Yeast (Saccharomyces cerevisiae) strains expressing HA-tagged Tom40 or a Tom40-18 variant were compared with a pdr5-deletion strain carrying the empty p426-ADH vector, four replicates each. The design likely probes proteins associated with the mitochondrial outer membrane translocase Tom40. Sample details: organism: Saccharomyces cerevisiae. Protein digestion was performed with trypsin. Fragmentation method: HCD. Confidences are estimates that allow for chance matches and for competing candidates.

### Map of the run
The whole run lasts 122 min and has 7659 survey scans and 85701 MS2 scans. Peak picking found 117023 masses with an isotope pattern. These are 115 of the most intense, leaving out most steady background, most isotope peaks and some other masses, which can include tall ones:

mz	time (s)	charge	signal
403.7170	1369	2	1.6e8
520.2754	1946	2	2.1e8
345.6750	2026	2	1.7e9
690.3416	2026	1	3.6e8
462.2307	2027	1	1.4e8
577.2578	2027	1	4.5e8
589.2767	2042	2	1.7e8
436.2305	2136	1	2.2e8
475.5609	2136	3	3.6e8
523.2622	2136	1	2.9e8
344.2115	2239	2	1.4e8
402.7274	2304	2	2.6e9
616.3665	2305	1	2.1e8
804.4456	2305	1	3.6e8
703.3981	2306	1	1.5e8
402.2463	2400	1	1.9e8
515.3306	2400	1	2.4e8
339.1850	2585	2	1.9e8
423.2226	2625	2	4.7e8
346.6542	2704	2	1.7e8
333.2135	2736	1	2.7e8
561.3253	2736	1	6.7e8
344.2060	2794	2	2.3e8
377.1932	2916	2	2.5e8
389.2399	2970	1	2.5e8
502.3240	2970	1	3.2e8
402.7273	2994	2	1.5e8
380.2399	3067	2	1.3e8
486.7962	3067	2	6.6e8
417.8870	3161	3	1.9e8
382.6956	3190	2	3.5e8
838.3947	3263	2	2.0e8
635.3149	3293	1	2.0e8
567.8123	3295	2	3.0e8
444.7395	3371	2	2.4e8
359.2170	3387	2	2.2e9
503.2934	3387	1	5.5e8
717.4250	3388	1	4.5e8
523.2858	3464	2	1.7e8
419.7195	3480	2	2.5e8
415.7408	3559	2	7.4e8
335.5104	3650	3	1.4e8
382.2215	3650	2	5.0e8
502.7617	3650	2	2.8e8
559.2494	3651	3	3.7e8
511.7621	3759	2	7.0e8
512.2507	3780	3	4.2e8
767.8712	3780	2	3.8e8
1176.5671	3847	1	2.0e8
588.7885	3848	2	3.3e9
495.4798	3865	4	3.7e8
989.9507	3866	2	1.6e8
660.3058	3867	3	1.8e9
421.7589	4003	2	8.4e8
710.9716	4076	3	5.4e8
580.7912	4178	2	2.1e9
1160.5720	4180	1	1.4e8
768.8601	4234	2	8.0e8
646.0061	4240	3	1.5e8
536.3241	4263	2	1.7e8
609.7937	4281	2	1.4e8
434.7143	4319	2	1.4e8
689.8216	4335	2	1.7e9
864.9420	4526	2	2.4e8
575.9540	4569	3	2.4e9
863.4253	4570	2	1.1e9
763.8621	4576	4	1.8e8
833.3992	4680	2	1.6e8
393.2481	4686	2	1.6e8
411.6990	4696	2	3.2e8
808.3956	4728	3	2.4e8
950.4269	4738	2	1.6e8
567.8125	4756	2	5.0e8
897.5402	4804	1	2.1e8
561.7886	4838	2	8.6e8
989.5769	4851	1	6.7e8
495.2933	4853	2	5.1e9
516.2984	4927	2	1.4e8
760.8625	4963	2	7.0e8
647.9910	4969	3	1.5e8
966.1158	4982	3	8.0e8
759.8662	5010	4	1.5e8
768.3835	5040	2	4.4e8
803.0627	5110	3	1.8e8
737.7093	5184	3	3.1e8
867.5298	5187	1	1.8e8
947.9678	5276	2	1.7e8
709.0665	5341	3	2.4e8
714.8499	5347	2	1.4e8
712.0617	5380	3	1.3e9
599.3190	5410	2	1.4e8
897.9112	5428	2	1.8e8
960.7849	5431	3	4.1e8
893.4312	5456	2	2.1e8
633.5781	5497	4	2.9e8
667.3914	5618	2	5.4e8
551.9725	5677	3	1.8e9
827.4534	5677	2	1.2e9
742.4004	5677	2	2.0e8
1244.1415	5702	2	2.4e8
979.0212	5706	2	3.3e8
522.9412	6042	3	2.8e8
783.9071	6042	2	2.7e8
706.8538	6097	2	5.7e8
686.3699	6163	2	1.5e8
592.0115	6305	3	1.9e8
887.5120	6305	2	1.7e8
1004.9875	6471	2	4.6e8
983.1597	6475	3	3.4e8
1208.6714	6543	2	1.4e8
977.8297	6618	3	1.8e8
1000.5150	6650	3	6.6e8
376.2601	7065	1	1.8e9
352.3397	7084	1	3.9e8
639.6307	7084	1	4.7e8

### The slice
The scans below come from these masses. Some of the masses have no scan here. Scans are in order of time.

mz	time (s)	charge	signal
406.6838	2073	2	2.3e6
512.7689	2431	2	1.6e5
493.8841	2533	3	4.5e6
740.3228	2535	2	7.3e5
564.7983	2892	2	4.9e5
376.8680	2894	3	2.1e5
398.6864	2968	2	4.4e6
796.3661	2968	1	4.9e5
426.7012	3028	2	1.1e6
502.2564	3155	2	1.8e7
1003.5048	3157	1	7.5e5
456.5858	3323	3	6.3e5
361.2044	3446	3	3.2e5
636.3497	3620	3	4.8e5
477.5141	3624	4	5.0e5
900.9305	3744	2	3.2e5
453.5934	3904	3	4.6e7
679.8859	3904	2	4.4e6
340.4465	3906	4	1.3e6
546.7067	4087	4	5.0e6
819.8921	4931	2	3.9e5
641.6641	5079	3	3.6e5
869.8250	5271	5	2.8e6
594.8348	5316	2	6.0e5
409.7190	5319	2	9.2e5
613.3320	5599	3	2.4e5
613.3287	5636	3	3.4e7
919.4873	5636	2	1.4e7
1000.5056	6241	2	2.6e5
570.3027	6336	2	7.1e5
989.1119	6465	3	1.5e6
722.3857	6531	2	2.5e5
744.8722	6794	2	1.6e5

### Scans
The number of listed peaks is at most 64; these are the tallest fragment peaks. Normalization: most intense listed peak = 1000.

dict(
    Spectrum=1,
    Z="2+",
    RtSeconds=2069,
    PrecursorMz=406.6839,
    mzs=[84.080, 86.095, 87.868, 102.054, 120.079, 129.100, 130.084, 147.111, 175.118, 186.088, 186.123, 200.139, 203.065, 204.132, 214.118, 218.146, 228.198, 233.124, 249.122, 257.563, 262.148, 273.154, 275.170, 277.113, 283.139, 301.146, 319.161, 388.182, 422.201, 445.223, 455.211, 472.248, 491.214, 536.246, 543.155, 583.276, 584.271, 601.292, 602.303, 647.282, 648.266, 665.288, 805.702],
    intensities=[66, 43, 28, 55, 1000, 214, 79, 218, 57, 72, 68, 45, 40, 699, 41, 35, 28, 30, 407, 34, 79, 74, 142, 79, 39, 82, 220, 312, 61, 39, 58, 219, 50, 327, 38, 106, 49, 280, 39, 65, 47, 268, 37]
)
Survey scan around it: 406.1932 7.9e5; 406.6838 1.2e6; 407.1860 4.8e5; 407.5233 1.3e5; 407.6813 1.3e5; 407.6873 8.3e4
Suggested sequence: FENM(ox)GAK 0.99
Annotated peaks: 147.111 is y1; 218.146 is y2; 275.170 is y3; 422.201 is y4; 536.246 is y5; 665.288 is y6; 277.113 is b2; 129.100 is y1-H2O; 130.084 is y1-NH3; 200.139 is y2-H2O; 472.248 is y5-CH4SO; 647.282 is y6-H2O; 648.266 is y6-NH3; 249.122 is a2; 84.080 is immonium K-NH3; 102.054 is immonium E; 120.079 is immonium F

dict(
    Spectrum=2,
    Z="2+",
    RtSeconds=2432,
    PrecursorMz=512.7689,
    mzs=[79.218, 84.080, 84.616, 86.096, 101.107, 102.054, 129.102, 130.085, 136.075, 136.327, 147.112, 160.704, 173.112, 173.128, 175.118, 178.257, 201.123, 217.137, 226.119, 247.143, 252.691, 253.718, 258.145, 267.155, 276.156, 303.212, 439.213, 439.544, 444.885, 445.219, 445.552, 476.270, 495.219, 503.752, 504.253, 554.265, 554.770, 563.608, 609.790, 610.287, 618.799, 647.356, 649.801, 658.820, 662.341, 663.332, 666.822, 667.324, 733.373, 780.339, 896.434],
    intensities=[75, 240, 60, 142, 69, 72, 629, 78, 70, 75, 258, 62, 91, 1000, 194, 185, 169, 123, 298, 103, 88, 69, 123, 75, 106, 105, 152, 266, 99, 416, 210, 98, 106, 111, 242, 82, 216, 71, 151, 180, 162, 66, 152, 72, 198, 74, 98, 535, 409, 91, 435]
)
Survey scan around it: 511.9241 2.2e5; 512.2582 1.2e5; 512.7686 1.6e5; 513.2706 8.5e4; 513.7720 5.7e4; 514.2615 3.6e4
Suggested sequence: KYAADTVEK 0.99
Annotated peaks: 147.112 is y1; 276.156 is y2; 476.270 is y4; 662.341 is y6; 733.373 is y7; 896.434 is y8; 129.102 is y1-H2O; 130.085 is y1-NH3; 258.145 is y2-H2O; 101.107 is a1; 504.253 is prec-NH3²⁺; 84.080 is immonium K-NH3; 102.054 is immonium E; 136.075 is immonium Y

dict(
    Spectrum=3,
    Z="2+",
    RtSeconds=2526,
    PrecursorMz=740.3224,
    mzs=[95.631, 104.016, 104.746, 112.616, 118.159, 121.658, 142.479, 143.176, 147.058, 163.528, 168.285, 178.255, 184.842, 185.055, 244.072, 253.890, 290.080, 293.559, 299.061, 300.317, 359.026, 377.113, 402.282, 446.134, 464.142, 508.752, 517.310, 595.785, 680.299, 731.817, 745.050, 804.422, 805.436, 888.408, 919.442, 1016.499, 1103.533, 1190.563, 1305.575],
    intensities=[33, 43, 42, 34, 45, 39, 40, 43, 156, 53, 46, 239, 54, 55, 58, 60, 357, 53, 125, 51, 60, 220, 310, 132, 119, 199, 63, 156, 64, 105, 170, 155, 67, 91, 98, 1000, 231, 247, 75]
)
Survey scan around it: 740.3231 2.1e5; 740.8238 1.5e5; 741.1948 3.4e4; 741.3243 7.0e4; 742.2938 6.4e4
Suggested sequence: C[+71.0371]DSSPDSAEDVRK 0.90
Annotated peaks: 402.282 is y3; 517.310 is y4; 804.422 is y7; 919.442 is y8; 1016.499 is y9; 508.752 is y9²⁺; 1103.533 is y10; 1190.563 is y11; 595.785 is y11²⁺; 1305.575 is y12; 290.080 is b2; 377.113 is b3; 464.142 is b4; 446.134 is b4-H2O; 147.058 is a1; 731.817 is prec-NH3²⁺

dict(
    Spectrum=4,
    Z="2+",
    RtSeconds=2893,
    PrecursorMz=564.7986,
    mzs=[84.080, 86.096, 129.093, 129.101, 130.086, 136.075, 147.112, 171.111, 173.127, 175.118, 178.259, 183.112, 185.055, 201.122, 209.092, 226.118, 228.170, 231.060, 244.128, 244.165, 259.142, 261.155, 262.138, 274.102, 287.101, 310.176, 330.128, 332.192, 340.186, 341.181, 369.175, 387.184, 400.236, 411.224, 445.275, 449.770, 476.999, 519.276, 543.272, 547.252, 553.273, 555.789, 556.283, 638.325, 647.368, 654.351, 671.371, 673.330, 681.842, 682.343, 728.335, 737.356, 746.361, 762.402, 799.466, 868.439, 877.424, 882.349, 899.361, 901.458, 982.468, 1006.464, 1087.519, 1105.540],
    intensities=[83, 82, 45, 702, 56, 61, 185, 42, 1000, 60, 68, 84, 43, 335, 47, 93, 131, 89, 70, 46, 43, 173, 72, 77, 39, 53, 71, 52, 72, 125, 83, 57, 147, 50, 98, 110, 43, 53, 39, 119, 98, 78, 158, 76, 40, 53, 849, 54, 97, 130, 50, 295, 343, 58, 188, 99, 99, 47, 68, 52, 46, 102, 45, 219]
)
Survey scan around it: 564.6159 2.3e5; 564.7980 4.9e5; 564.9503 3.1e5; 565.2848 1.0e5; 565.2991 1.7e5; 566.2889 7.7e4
Suggested sequence: DDVKPELANK 0.99
Annotated peaks: 147.112 is y1; 261.155 is y2; 332.192 is y3; 445.275 is y4; 671.371 is y6; 799.466 is y7; 400.236 is y7²⁺; 449.770 is y8²⁺; 231.060 is b2; 330.128 is b3; 868.439 is b8; 129.101 is y1-H2O; 130.086 is y1-NH3; 244.128 is y2-NH3; 555.789 is prec-H2O²⁺; 556.283 is prec-NH3²⁺; 340.186 is internal PEL; 411.224 is internal PELA; 84.080 is immonium K-NH3; 86.096 is immonium L/I
Probable co-eluting peptide: TVESGIVEDDKKEDK (3+), giving 201.122 is b2; 262.138 is y2; 519.276 is y4; 647.368 is y5; 762.402 is y6; 877.424 is y7; 1006.464 is y8; 1105.540 is y9

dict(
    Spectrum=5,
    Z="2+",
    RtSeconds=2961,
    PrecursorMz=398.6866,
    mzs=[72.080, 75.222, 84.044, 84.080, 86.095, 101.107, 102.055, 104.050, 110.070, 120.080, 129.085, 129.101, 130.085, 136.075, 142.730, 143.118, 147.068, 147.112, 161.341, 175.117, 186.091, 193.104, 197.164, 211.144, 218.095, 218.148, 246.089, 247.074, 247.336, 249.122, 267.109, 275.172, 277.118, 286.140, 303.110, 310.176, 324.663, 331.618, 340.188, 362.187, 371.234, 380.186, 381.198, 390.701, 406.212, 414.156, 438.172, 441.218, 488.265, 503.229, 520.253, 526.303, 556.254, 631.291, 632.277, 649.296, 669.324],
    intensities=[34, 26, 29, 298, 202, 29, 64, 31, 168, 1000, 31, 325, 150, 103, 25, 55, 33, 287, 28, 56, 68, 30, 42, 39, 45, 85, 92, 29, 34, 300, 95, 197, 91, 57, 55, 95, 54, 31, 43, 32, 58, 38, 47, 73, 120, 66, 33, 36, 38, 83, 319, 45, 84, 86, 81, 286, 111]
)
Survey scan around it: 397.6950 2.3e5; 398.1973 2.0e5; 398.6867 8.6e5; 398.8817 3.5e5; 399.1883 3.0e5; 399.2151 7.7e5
Against scan 1, this peptide measures about 15.99 Da lighter. Recurring here: scan 1's b2, y1, y2 and y3. Shifted by that mass: scan 1's y4 to 406.212, y5 to 520.253, y6 to 649.296.
Suggested sequence: FENMGAK 0.99
Annotated peaks: 147.112 is y1; 218.148 is y2; 275.172 is y3; 406.212 is y4; 520.253 is y5; 649.296 is y6; 277.118 is b2; 129.101 is y1-H2O; 130.085 is y1-NH3; 503.229 is y5-NH3; 631.291 is y6-H2O; 632.277 is y6-NH3; 249.122 is a2; 218.095 is internal NM-CO; 246.089 is internal NM; 303.110 is internal NMG; 84.044 is immonium E-H2O; 84.080 is immonium K-NH3; 101.107 is immonium K; 102.055 is immonium E; 104.050 is immonium M; 120.080 is immonium F

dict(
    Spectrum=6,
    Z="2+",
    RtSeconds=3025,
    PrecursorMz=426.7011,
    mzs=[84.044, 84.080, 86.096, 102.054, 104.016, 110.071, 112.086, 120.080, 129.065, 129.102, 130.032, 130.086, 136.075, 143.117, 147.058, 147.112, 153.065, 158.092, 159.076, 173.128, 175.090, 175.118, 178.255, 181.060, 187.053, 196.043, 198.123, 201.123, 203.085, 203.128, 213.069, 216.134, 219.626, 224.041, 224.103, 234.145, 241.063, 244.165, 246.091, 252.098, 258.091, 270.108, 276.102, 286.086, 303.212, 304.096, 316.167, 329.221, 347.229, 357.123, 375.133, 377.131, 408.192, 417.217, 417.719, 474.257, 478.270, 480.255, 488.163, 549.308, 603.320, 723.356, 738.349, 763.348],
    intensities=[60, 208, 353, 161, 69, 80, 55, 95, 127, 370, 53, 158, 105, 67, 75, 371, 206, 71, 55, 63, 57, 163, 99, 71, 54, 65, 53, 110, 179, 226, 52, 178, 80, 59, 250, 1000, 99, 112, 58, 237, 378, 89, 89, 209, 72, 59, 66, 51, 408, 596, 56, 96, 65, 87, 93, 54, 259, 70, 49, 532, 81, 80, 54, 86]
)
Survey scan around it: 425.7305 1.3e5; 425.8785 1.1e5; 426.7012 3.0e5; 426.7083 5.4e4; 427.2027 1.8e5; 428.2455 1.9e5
Suggested sequence: EC[+71.0371]AMISK 0.90
Annotated peaks: 147.112 is y1; 234.145 is y2; 347.229 is y3; 478.270 is y4; 549.308 is y5; 723.356 is y6; 304.096 is b2; 375.133 is b3; 129.102 is y1-H2O; 130.086 is y1-NH3; 216.134 is y2-H2O; 329.221 is y3-H2O; 286.086 is b2-H2O; 357.123 is b3-H2O; 488.163 is b4-H2O; 102.054 is a1; 276.102 is a2; 173.128 is internal IS-CO; 175.090 is internal AM-CO; 201.123 is internal IS; 203.085 is internal AM; 246.091 is internal C[+71.0371]A; 316.167 is internal AMI; 377.131 is internal C[+71.0371]AM; 84.044 is immonium E-H2O; 84.080 is immonium K-NH3; 86.096 is immonium L/I

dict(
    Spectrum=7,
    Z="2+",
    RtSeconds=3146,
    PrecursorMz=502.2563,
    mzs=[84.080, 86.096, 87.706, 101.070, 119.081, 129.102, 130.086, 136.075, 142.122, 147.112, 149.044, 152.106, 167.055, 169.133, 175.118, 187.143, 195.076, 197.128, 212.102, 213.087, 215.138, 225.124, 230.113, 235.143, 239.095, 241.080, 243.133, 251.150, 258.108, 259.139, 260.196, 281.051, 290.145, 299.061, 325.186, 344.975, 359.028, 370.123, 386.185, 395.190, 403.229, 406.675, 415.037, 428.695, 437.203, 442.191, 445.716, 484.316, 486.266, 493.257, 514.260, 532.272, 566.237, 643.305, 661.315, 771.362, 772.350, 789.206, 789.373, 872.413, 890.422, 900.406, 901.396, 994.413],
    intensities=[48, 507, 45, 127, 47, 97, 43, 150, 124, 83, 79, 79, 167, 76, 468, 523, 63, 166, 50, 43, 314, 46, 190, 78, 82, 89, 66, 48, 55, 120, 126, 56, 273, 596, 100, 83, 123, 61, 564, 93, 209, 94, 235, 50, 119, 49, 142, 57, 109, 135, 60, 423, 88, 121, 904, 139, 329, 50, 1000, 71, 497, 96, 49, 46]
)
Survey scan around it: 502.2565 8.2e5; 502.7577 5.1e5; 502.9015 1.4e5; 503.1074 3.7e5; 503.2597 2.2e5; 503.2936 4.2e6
Suggested sequence: LTQEEIDR 0.99
Annotated peaks: 175.118 is y1; 290.145 is y2; 403.229 is y3; 532.272 is y4; 661.315 is y5; 789.373 is y6; 395.190 is y6²⁺; 890.422 is y7; 445.716 is y7²⁺; 215.138 is b2; 514.260 is y4-H2O; 643.305 is y5-H2O; 771.362 is y6-H2O; 772.350 is y6-NH3; 386.185 is y6-H2O²⁺; 872.413 is y7-H2O; 437.203 is y7-NH3²⁺; 197.128 is b2-H2O; 325.186 is b3-H2O; 187.143 is a2; 212.102 is internal TQ-H2O; 225.124 is internal EI-H2O; 230.113 is internal TQ; 243.133 is internal EI; 258.108 is internal QE; 86.096 is immonium L/I; 101.070 is immonium Q

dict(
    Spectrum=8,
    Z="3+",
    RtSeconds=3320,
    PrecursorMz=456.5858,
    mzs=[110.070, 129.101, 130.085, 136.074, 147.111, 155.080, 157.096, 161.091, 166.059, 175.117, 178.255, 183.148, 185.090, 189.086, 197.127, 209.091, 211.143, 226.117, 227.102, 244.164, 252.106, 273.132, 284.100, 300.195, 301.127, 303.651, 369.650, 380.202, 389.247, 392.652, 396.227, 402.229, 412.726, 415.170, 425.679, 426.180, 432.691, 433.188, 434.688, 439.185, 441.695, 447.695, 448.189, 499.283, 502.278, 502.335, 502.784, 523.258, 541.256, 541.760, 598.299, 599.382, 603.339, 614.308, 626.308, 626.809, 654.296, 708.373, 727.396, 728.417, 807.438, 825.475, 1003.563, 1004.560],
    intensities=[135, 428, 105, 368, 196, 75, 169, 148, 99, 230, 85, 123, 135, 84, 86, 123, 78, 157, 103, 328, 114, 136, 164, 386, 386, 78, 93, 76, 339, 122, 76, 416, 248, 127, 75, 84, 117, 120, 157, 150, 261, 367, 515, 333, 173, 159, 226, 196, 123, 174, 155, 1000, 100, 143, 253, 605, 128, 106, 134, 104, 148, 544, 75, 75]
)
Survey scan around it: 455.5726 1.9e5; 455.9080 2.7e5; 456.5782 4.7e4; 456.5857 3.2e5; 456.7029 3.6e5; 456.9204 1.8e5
Suggested sequence: YHNKPEPLTLR 0.99
Annotated peaks: 175.117 is y1; 389.247 is y3; 502.335 is y4; 599.382 is y5; 300.195 is y5²⁺; 728.417 is y6; 825.475 is y7; 402.229 is y10³⁺; 301.127 is b2; 415.170 is b3; 273.132 is a2; 380.202 is internal HNK; 110.070 is immonium H; 136.074 is immonium Y

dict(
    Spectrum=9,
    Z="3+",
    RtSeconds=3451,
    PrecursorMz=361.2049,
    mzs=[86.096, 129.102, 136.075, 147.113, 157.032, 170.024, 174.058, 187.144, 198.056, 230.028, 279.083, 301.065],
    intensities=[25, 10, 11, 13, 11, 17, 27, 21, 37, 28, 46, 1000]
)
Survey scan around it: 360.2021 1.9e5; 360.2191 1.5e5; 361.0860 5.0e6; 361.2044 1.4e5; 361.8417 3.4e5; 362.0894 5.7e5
Suggested sequence: LQQISDHLK 0.60
Annotated peaks: 147.113 is y1; 129.102 is y1-H2O; 86.096 is immonium L/I

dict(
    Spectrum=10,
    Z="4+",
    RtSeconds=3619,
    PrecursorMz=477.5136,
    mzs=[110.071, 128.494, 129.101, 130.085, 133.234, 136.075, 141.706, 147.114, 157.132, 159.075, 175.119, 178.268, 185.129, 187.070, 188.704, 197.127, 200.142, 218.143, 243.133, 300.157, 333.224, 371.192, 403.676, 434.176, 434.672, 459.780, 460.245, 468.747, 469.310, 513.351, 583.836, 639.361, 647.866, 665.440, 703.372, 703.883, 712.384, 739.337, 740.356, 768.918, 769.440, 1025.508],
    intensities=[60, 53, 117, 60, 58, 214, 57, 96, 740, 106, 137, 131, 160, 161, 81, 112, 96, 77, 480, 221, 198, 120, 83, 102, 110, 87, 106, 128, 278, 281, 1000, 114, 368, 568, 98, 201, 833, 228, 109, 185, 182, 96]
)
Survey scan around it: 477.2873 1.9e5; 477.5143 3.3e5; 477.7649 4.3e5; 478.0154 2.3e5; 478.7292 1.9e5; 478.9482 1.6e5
Suggested sequence: AIDAIEQPSRPTDKPLR 0.99
Annotated peaks: 175.119 is y1; 513.351 is y4; 583.836 is y10²⁺; 647.866 is y11²⁺; 712.384 is y12²⁺; 185.129 is b2; 300.157 is b3; 371.192 is b4; 157.132 is a2; 159.075 is internal DA-CO; 187.070 is internal DA; 243.133 is internal IE

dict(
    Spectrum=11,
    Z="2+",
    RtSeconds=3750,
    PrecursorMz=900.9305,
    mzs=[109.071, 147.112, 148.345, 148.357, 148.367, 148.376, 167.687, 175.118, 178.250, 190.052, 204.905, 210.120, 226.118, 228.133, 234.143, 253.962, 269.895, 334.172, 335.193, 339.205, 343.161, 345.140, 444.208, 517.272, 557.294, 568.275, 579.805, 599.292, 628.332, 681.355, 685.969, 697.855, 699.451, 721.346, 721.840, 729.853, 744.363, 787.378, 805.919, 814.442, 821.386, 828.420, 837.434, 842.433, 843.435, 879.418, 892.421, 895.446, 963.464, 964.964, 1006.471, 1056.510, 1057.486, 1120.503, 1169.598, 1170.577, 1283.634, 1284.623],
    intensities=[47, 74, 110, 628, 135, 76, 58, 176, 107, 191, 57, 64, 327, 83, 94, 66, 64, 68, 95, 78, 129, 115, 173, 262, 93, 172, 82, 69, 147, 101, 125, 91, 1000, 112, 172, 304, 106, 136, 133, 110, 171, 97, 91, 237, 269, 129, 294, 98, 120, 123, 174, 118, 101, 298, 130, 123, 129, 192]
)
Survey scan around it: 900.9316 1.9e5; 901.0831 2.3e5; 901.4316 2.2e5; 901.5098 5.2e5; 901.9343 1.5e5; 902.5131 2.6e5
Suggested sequence: INDPQLNNAGNENM(ox)IK 0.99
Annotated peaks: 147.112 is y1; 821.386 is y7; 892.421 is y8; 1006.471 is y9; 1120.503 is y10; 729.853 is y13²⁺; 787.378 is y14²⁺; 228.133 is b2; 343.161 is b3; 568.275 is b5; 681.355 is b6; 828.420 is y8-CH4SO; 1056.510 is y10-CH4SO; 1169.598 is y11-CH4SO; 697.855 is y13-CH4SO²⁺; 721.346 is y13-NH3²⁺; 210.120 is b2-H2O; 963.464 is b9-NH3; 339.205 is internal PQL

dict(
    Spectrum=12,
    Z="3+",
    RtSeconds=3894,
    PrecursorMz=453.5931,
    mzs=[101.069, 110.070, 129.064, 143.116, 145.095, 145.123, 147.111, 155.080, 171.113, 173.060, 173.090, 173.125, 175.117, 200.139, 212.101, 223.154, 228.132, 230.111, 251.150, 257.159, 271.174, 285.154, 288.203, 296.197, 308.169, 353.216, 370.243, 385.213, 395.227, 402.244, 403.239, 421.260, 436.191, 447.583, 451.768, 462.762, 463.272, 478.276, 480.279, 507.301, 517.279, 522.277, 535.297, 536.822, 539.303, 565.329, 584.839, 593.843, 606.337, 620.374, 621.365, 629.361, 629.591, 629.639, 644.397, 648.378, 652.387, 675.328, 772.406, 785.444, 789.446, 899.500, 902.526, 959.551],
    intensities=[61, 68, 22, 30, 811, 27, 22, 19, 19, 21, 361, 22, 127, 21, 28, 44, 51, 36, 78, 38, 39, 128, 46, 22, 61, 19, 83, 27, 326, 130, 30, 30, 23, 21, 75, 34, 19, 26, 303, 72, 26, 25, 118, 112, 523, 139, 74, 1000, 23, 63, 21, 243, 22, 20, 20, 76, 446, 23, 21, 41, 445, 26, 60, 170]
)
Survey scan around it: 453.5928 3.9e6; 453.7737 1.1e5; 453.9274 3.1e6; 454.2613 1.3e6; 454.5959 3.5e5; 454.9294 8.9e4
Suggested sequence: TAGGIGLHIHNIR 0.99
Annotated peaks: 175.117 is y1; 288.203 is y2; 402.244 is y3; 539.303 is y4; 652.387 is y5; 789.446 is y6; 395.227 is y6²⁺; 902.526 is y7; 451.768 is y7²⁺; 959.551 is y8; 480.279 is y8²⁺; 536.822 is y9²⁺; 565.329 is y10²⁺; 593.843 is y11²⁺; 629.361 is y12²⁺; 173.090 is b2; 230.111 is b3; 271.174 is y2-NH3; 385.213 is y3-NH3; 522.277 is y4-NH3; 155.080 is b2-H2O; 212.101 is b3-H2O; 145.095 is a2; 447.583 is prec-H2O³⁺; 101.069 is internal AG-CO; 129.064 is internal AG; 171.113 is internal GI; 200.139 is internal NI-CO; 223.154 is internal LH-CO; 228.132 is internal NI; 251.150 is internal LH; 285.154 is internal GGIG; 308.169 is internal GLH; 478.276 is internal IHNI; 110.070 is immonium H

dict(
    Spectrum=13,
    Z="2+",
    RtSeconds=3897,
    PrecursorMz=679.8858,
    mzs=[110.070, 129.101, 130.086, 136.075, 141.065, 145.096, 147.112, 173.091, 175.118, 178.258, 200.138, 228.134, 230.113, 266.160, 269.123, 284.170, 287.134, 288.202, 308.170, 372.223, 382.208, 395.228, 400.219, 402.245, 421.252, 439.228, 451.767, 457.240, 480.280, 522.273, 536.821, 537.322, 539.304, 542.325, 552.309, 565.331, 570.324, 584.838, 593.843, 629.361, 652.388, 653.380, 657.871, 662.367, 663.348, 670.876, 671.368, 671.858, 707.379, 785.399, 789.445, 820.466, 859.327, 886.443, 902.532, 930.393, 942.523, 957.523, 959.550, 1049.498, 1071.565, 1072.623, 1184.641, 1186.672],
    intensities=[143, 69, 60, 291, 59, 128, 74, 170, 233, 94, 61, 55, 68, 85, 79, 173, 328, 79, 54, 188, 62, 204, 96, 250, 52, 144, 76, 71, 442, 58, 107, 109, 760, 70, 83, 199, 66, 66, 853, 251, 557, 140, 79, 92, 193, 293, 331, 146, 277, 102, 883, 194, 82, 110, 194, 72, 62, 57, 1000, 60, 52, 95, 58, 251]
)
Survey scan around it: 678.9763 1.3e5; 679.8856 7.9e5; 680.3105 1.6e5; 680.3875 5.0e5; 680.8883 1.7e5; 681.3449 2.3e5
Same neutral mass as scan 12, in a different charge state and at about the same time. The peaks in common include that scan's y7, y7²⁺, y8, y8²⁺, y9²⁺, y10²⁺, y11²⁺ and y12²⁺.
Suggested sequence: TAGGIGLHIHNIR 0.99
Annotated peaks: 175.118 is y1; 288.202 is y2; 402.245 is y3; 539.304 is y4; 652.388 is y5; 789.445 is y6; 395.228 is y6²⁺; 902.532 is y7; 451.767 is y7²⁺; 959.550 is y8; 480.280 is y8²⁺; 1072.623 is y9; 536.821 is y9²⁺; 565.331 is y10²⁺; 1186.672 is y11; 593.843 is y11²⁺; 629.361 is y12²⁺; 173.091 is b2; 230.113 is b3; 287.134 is b4; 400.219 is b5; 457.240 is b6; 570.324 is b7; 707.379 is b8; 820.466 is b9; 957.523 is b10; 1071.565 is b11; 1184.641 is b12; 522.273 is y4-NH3; 942.523 is y8-NH3; 269.123 is b4-H2O; 382.208 is b5-H2O; 439.228 is b6-H2O; 552.309 is b7-H2O; 145.096 is a2; 372.223 is a5; 542.325 is a7; 670.876 is prec-H2O²⁺; 671.368 is prec-NH3²⁺; 200.138 is internal NI-CO; 228.134 is internal NI; 308.170 is internal GLH; 421.252 is internal IGLH; 110.070 is immonium H; 537.322 is y9²⁺ 13C

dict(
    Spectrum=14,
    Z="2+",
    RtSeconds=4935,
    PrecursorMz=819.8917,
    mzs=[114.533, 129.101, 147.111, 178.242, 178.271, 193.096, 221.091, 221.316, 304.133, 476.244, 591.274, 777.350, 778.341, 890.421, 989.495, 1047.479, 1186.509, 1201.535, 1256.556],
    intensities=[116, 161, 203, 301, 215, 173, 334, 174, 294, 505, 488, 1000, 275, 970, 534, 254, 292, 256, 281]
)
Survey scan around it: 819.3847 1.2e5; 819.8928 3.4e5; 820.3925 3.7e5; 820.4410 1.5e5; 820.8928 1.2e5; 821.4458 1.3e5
Suggested sequence: GYTAEQVIWDNNTK 0.99
Annotated peaks: 147.111 is y1; 476.244 is y4; 591.274 is y5; 777.350 is y6; 890.421 is y7; 989.495 is y8; 221.091 is b2; 129.101 is y1-H2O; 304.133 is b3-H2O; 193.096 is a2

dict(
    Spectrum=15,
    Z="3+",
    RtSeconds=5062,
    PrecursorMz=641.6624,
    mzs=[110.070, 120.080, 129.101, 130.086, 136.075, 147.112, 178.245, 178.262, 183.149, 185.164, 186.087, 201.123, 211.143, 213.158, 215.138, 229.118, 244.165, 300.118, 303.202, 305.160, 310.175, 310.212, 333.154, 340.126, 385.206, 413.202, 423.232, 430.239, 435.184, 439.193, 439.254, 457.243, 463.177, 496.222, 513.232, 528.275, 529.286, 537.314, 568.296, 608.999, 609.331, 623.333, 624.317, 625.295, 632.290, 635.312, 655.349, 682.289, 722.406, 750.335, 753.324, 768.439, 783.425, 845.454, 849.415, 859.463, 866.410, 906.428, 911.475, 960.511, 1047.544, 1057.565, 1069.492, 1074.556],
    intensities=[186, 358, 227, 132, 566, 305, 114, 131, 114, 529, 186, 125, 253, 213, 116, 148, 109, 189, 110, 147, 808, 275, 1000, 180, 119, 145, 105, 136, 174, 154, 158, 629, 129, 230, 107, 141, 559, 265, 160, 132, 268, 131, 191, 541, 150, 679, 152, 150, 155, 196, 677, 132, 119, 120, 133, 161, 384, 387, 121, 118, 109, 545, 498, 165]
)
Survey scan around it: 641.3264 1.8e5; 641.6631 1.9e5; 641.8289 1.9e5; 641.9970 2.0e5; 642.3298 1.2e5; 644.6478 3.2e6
Suggested sequence: S(ph)RSSAIAIPTHLYGLEK 0.60; or SRSS(ph)AIAIPTHLYGLEK 0.20; or SRS(ph)SAIAIPTHLYGLEK 0.15
Annotated peaks for the first candidate: 147.112 is y1; 722.406 is y6; 859.463 is y7; 430.239 is y7²⁺; 960.511 is y8; 1057.565 is y9; 529.286 is y9²⁺; 682.289 is b6; 753.324 is b7; 866.410 is b8; 129.101 is y1-H2O; 130.086 is y1-NH3; 655.349 is b7-H3PO4; 768.439 is b8-H3PO4; 608.999 is prec-H3PO4³⁺; 110.070 is immonium H; 136.075 is immonium Y; 609.331 is prec-H3PO4³⁺ 13C

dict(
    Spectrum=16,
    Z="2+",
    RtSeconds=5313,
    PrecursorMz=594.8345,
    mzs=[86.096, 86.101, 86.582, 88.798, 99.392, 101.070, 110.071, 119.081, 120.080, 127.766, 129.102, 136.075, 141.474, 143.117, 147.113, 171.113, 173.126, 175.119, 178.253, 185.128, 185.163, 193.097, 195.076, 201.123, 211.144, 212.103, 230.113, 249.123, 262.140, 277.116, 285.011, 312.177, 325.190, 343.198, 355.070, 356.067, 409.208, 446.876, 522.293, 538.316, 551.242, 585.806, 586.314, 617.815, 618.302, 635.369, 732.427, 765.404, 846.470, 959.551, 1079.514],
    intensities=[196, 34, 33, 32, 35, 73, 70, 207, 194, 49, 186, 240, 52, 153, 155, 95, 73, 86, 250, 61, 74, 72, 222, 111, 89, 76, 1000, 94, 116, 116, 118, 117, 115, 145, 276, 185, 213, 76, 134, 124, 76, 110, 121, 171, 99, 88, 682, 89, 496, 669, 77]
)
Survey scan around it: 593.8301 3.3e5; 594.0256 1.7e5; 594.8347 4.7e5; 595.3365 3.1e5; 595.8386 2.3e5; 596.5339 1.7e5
Suggested sequence: TQINPLLFDK 0.99
Annotated peaks: 147.113 is y1; 262.140 is y2; 409.208 is y3; 522.293 is y4; 635.369 is y5; 732.427 is y6; 846.470 is y7; 959.551 is y8; 230.113 is b2; 343.198 is b3; 129.102 is y1-H2O; 212.103 is b2-H2O; 325.190 is b3-H2O; 586.314 is prec-NH3²⁺; 211.144 is internal PL; 86.096 is immonium L/I; 101.070 is immonium Q; 120.080 is immonium F

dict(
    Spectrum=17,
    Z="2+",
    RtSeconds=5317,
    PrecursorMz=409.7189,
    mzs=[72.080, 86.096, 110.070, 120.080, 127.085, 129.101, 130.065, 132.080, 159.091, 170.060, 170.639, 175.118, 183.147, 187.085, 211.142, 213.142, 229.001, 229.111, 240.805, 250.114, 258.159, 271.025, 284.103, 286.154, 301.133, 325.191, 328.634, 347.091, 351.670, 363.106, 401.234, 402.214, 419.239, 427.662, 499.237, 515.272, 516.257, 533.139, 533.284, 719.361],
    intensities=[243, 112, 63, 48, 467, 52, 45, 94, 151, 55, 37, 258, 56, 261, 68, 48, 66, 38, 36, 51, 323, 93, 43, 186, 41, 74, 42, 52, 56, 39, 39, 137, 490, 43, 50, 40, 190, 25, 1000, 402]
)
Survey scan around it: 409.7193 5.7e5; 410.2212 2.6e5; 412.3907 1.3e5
Suggested sequence: unknown

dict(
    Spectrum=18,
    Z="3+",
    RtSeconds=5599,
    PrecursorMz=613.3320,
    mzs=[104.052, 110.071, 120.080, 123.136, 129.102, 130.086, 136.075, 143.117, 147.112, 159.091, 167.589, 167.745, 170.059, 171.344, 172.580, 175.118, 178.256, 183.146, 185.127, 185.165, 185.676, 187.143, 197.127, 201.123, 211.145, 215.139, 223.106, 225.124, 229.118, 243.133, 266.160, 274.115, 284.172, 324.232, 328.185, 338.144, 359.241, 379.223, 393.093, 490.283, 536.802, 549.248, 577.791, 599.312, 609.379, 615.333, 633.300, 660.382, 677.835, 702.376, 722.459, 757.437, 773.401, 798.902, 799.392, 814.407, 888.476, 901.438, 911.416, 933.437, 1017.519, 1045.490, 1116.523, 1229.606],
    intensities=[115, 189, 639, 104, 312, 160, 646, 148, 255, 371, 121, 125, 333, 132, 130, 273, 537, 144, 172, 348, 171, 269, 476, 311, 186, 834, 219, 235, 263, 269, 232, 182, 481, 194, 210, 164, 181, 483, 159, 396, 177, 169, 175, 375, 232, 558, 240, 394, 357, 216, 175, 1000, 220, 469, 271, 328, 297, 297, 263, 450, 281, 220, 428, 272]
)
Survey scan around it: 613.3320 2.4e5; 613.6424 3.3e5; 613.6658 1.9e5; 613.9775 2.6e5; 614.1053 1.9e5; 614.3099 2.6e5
Suggested sequence: WPLLVIAGSSSQSDIHK 0.99
Annotated peaks: 147.112 is y1; 284.172 is y2; 599.312 is y5; 814.407 is y7; 901.438 is y8; 1045.490 is y10; 1116.523 is y11; 1229.606 is y12; 609.379 is b5; 722.459 is b6; 129.102 is y1-H2O; 130.086 is y1-NH3; 266.160 is y2-H2O; 110.071 is immonium H; 159.091 is immonium W

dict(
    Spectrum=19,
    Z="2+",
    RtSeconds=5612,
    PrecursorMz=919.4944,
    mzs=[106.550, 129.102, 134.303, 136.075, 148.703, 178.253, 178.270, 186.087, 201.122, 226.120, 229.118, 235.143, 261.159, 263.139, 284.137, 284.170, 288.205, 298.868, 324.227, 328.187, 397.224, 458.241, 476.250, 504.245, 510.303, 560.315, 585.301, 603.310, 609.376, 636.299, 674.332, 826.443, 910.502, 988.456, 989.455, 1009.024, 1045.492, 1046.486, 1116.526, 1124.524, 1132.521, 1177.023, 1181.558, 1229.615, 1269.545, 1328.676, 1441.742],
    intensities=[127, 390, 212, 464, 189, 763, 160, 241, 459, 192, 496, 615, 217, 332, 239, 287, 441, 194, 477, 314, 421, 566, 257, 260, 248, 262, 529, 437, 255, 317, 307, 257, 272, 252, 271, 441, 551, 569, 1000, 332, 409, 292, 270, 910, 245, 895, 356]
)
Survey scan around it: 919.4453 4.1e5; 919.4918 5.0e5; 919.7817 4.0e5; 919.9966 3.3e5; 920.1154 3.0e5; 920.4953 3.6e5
The same neutral mass as scan 18, in a different charge state and at about the same time. Shared peaks include scan 18's b5, y2, y10, y11 and y12.
Suggested sequence: WPLLVIAGSSSQSDIHK 0.99
Annotated peaks: 284.170 is y2; 988.456 is y9; 1045.492 is y10; 1116.526 is y11; 1229.615 is y12; 1328.676 is y13; 826.443 is y16²⁺; 284.137 is b2; 397.224 is b3; 510.303 is b4; 609.376 is b5; 1441.742 is b14; 129.102 is y1-H2O; 910.502 is prec-H2O²⁺; 324.227 is internal PLL; 989.455 is y9 13C

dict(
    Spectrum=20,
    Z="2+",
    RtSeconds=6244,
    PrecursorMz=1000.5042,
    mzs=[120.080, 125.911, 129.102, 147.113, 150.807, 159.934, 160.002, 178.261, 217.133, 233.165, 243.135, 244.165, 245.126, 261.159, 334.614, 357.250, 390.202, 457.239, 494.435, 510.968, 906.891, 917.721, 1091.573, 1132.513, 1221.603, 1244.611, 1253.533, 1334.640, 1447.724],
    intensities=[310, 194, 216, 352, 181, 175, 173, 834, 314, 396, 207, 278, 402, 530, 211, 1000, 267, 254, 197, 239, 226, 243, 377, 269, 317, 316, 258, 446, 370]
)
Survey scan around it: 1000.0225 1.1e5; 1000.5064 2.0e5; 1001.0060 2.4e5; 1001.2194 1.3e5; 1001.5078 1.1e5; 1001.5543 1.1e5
Suggested sequence: FLEYLNEFDNTASVPLK 0.90
Annotated peaks: 147.113 is y1; 357.250 is y3; 1091.573 is y10; 261.159 is b2; 390.202 is b3; 129.102 is y1-H2O; 233.165 is a2; 243.135 is internal LE; 120.080 is immonium F

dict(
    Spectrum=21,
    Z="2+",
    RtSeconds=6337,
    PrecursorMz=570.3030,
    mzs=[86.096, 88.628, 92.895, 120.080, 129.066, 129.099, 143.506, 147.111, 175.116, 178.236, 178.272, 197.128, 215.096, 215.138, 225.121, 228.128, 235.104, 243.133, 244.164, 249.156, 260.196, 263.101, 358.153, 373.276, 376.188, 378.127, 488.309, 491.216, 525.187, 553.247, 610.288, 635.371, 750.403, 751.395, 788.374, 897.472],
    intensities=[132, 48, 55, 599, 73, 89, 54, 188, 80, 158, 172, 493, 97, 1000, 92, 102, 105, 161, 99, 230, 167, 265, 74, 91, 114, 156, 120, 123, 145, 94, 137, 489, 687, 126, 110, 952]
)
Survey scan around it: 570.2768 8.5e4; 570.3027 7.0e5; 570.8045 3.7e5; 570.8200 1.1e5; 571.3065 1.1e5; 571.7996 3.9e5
Suggested sequence: EIFDFDLIK 0.99
Annotated peaks: 147.111 is y1; 260.196 is y2; 373.276 is y3; 488.309 is y4; 635.371 is y5; 750.403 is y6; 897.472 is y7; 243.133 is b2; 225.121 is b2-H2O; 215.138 is a2; 263.101 is internal FD; 376.188 is internal IFD; 378.127 is internal DFD; 86.096 is immonium L/I; 120.080 is immonium F

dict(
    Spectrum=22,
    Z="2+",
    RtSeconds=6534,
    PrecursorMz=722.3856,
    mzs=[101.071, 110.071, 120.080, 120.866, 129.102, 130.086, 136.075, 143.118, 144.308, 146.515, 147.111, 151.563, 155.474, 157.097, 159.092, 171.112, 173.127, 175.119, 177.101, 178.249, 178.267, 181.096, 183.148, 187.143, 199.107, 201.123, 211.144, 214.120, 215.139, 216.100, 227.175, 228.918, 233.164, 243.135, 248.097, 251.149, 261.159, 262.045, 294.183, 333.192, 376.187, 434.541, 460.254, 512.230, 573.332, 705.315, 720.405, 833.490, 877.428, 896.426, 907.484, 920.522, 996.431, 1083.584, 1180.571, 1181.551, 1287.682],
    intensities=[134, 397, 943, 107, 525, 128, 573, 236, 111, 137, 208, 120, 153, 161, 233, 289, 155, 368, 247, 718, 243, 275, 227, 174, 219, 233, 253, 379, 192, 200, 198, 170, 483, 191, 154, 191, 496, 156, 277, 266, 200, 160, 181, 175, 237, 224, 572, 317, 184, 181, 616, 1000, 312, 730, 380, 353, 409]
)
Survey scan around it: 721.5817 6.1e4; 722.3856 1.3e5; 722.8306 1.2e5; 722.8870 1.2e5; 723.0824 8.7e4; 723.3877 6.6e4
Suggested sequence: GVGFYSLFLVADR 0.99
Annotated peaks: 175.119 is y1; 460.254 is y4; 573.332 is y5; 720.405 is y6; 833.490 is y7; 920.522 is y8; 1287.682 is y11; 157.097 is b2; 214.120 is b3; 1083.584 is b10; 129.102 is a2; 120.080 is immonium F; 136.075 is immonium Y

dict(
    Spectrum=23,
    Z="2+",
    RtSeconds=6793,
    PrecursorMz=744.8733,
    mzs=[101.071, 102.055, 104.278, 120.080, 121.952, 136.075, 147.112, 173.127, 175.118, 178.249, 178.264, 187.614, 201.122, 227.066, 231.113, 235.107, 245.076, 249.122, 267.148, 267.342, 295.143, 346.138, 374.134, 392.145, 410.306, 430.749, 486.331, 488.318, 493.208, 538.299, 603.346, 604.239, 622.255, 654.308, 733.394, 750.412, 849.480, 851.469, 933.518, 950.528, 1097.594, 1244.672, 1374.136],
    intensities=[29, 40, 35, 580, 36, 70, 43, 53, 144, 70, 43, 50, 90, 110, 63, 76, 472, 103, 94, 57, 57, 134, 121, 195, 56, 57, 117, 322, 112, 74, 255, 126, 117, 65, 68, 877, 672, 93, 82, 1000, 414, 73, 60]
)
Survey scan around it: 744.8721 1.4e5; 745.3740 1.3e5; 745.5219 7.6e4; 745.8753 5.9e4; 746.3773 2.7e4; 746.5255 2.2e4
Suggested sequence: EDFFTVFDSLLR 0.99
Annotated peaks: 175.118 is y1; 488.318 is y4; 603.346 is y5; 750.412 is y6; 849.480 is y7; 950.528 is y8; 1097.594 is y9; 1244.672 is y10; 245.076 is b2; 392.145 is b3; 227.066 is b2-H2O; 374.134 is b3-H2O; 622.255 is b5-H2O; 102.055 is a1; 173.127 is internal TV-CO; 201.122 is internal TV; 231.113 is internal FT-H2O; 249.122 is internal FT; 267.148 is internal FF-CO; 295.143 is internal FF; 120.080 is immonium F

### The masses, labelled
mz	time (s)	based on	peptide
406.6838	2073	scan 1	FENM(ox)GAK
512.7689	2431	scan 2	KYAADTVEK
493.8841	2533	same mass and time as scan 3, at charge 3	C[+71.0371]DSSPDSAEDVRK
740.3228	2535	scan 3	C[+71.0371]DSSPDSAEDVRK
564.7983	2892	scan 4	DDVKPELANK
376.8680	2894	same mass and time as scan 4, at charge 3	DDVKPELANK
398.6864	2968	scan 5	FENMGAK
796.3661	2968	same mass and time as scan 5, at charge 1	FENMGAK
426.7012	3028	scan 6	EC[+71.0371]AMISK
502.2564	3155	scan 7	LTQEEIDR
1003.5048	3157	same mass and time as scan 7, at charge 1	LTQEEIDR
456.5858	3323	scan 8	YHNKPEPLTLR
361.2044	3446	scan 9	LQQISDHLK (uncertain)
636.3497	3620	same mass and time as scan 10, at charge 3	AIDAIEQPSRPTDKPLR
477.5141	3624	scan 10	AIDAIEQPSRPTDKPLR
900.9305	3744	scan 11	INDPQLNNAGNENM(ox)IK
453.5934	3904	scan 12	TAGGIGLHIHNIR
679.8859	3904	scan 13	TAGGIGLHIHNIR
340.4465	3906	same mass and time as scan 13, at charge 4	TAGGIGLHIHNIR
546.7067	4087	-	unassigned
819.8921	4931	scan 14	GYTAEQVIWDNNTK
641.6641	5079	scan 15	S(ph)RSSAIAIPTHLYGLEK (site uncertain)
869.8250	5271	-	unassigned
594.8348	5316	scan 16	TQINPLLFDK
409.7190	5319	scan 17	unassigned
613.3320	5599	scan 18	WPLLVIAGSSSQSDIHK
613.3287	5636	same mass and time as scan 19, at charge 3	WPLLVIAGSSSQSDIHK
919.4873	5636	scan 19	WPLLVIAGSSSQSDIHK
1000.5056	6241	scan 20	FLEYLNEFDNTASVPLK
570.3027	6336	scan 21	EIFDFDLIK
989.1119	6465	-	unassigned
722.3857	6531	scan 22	GVGFYSLFLVADR
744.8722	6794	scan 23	EDFFTVFDSLLR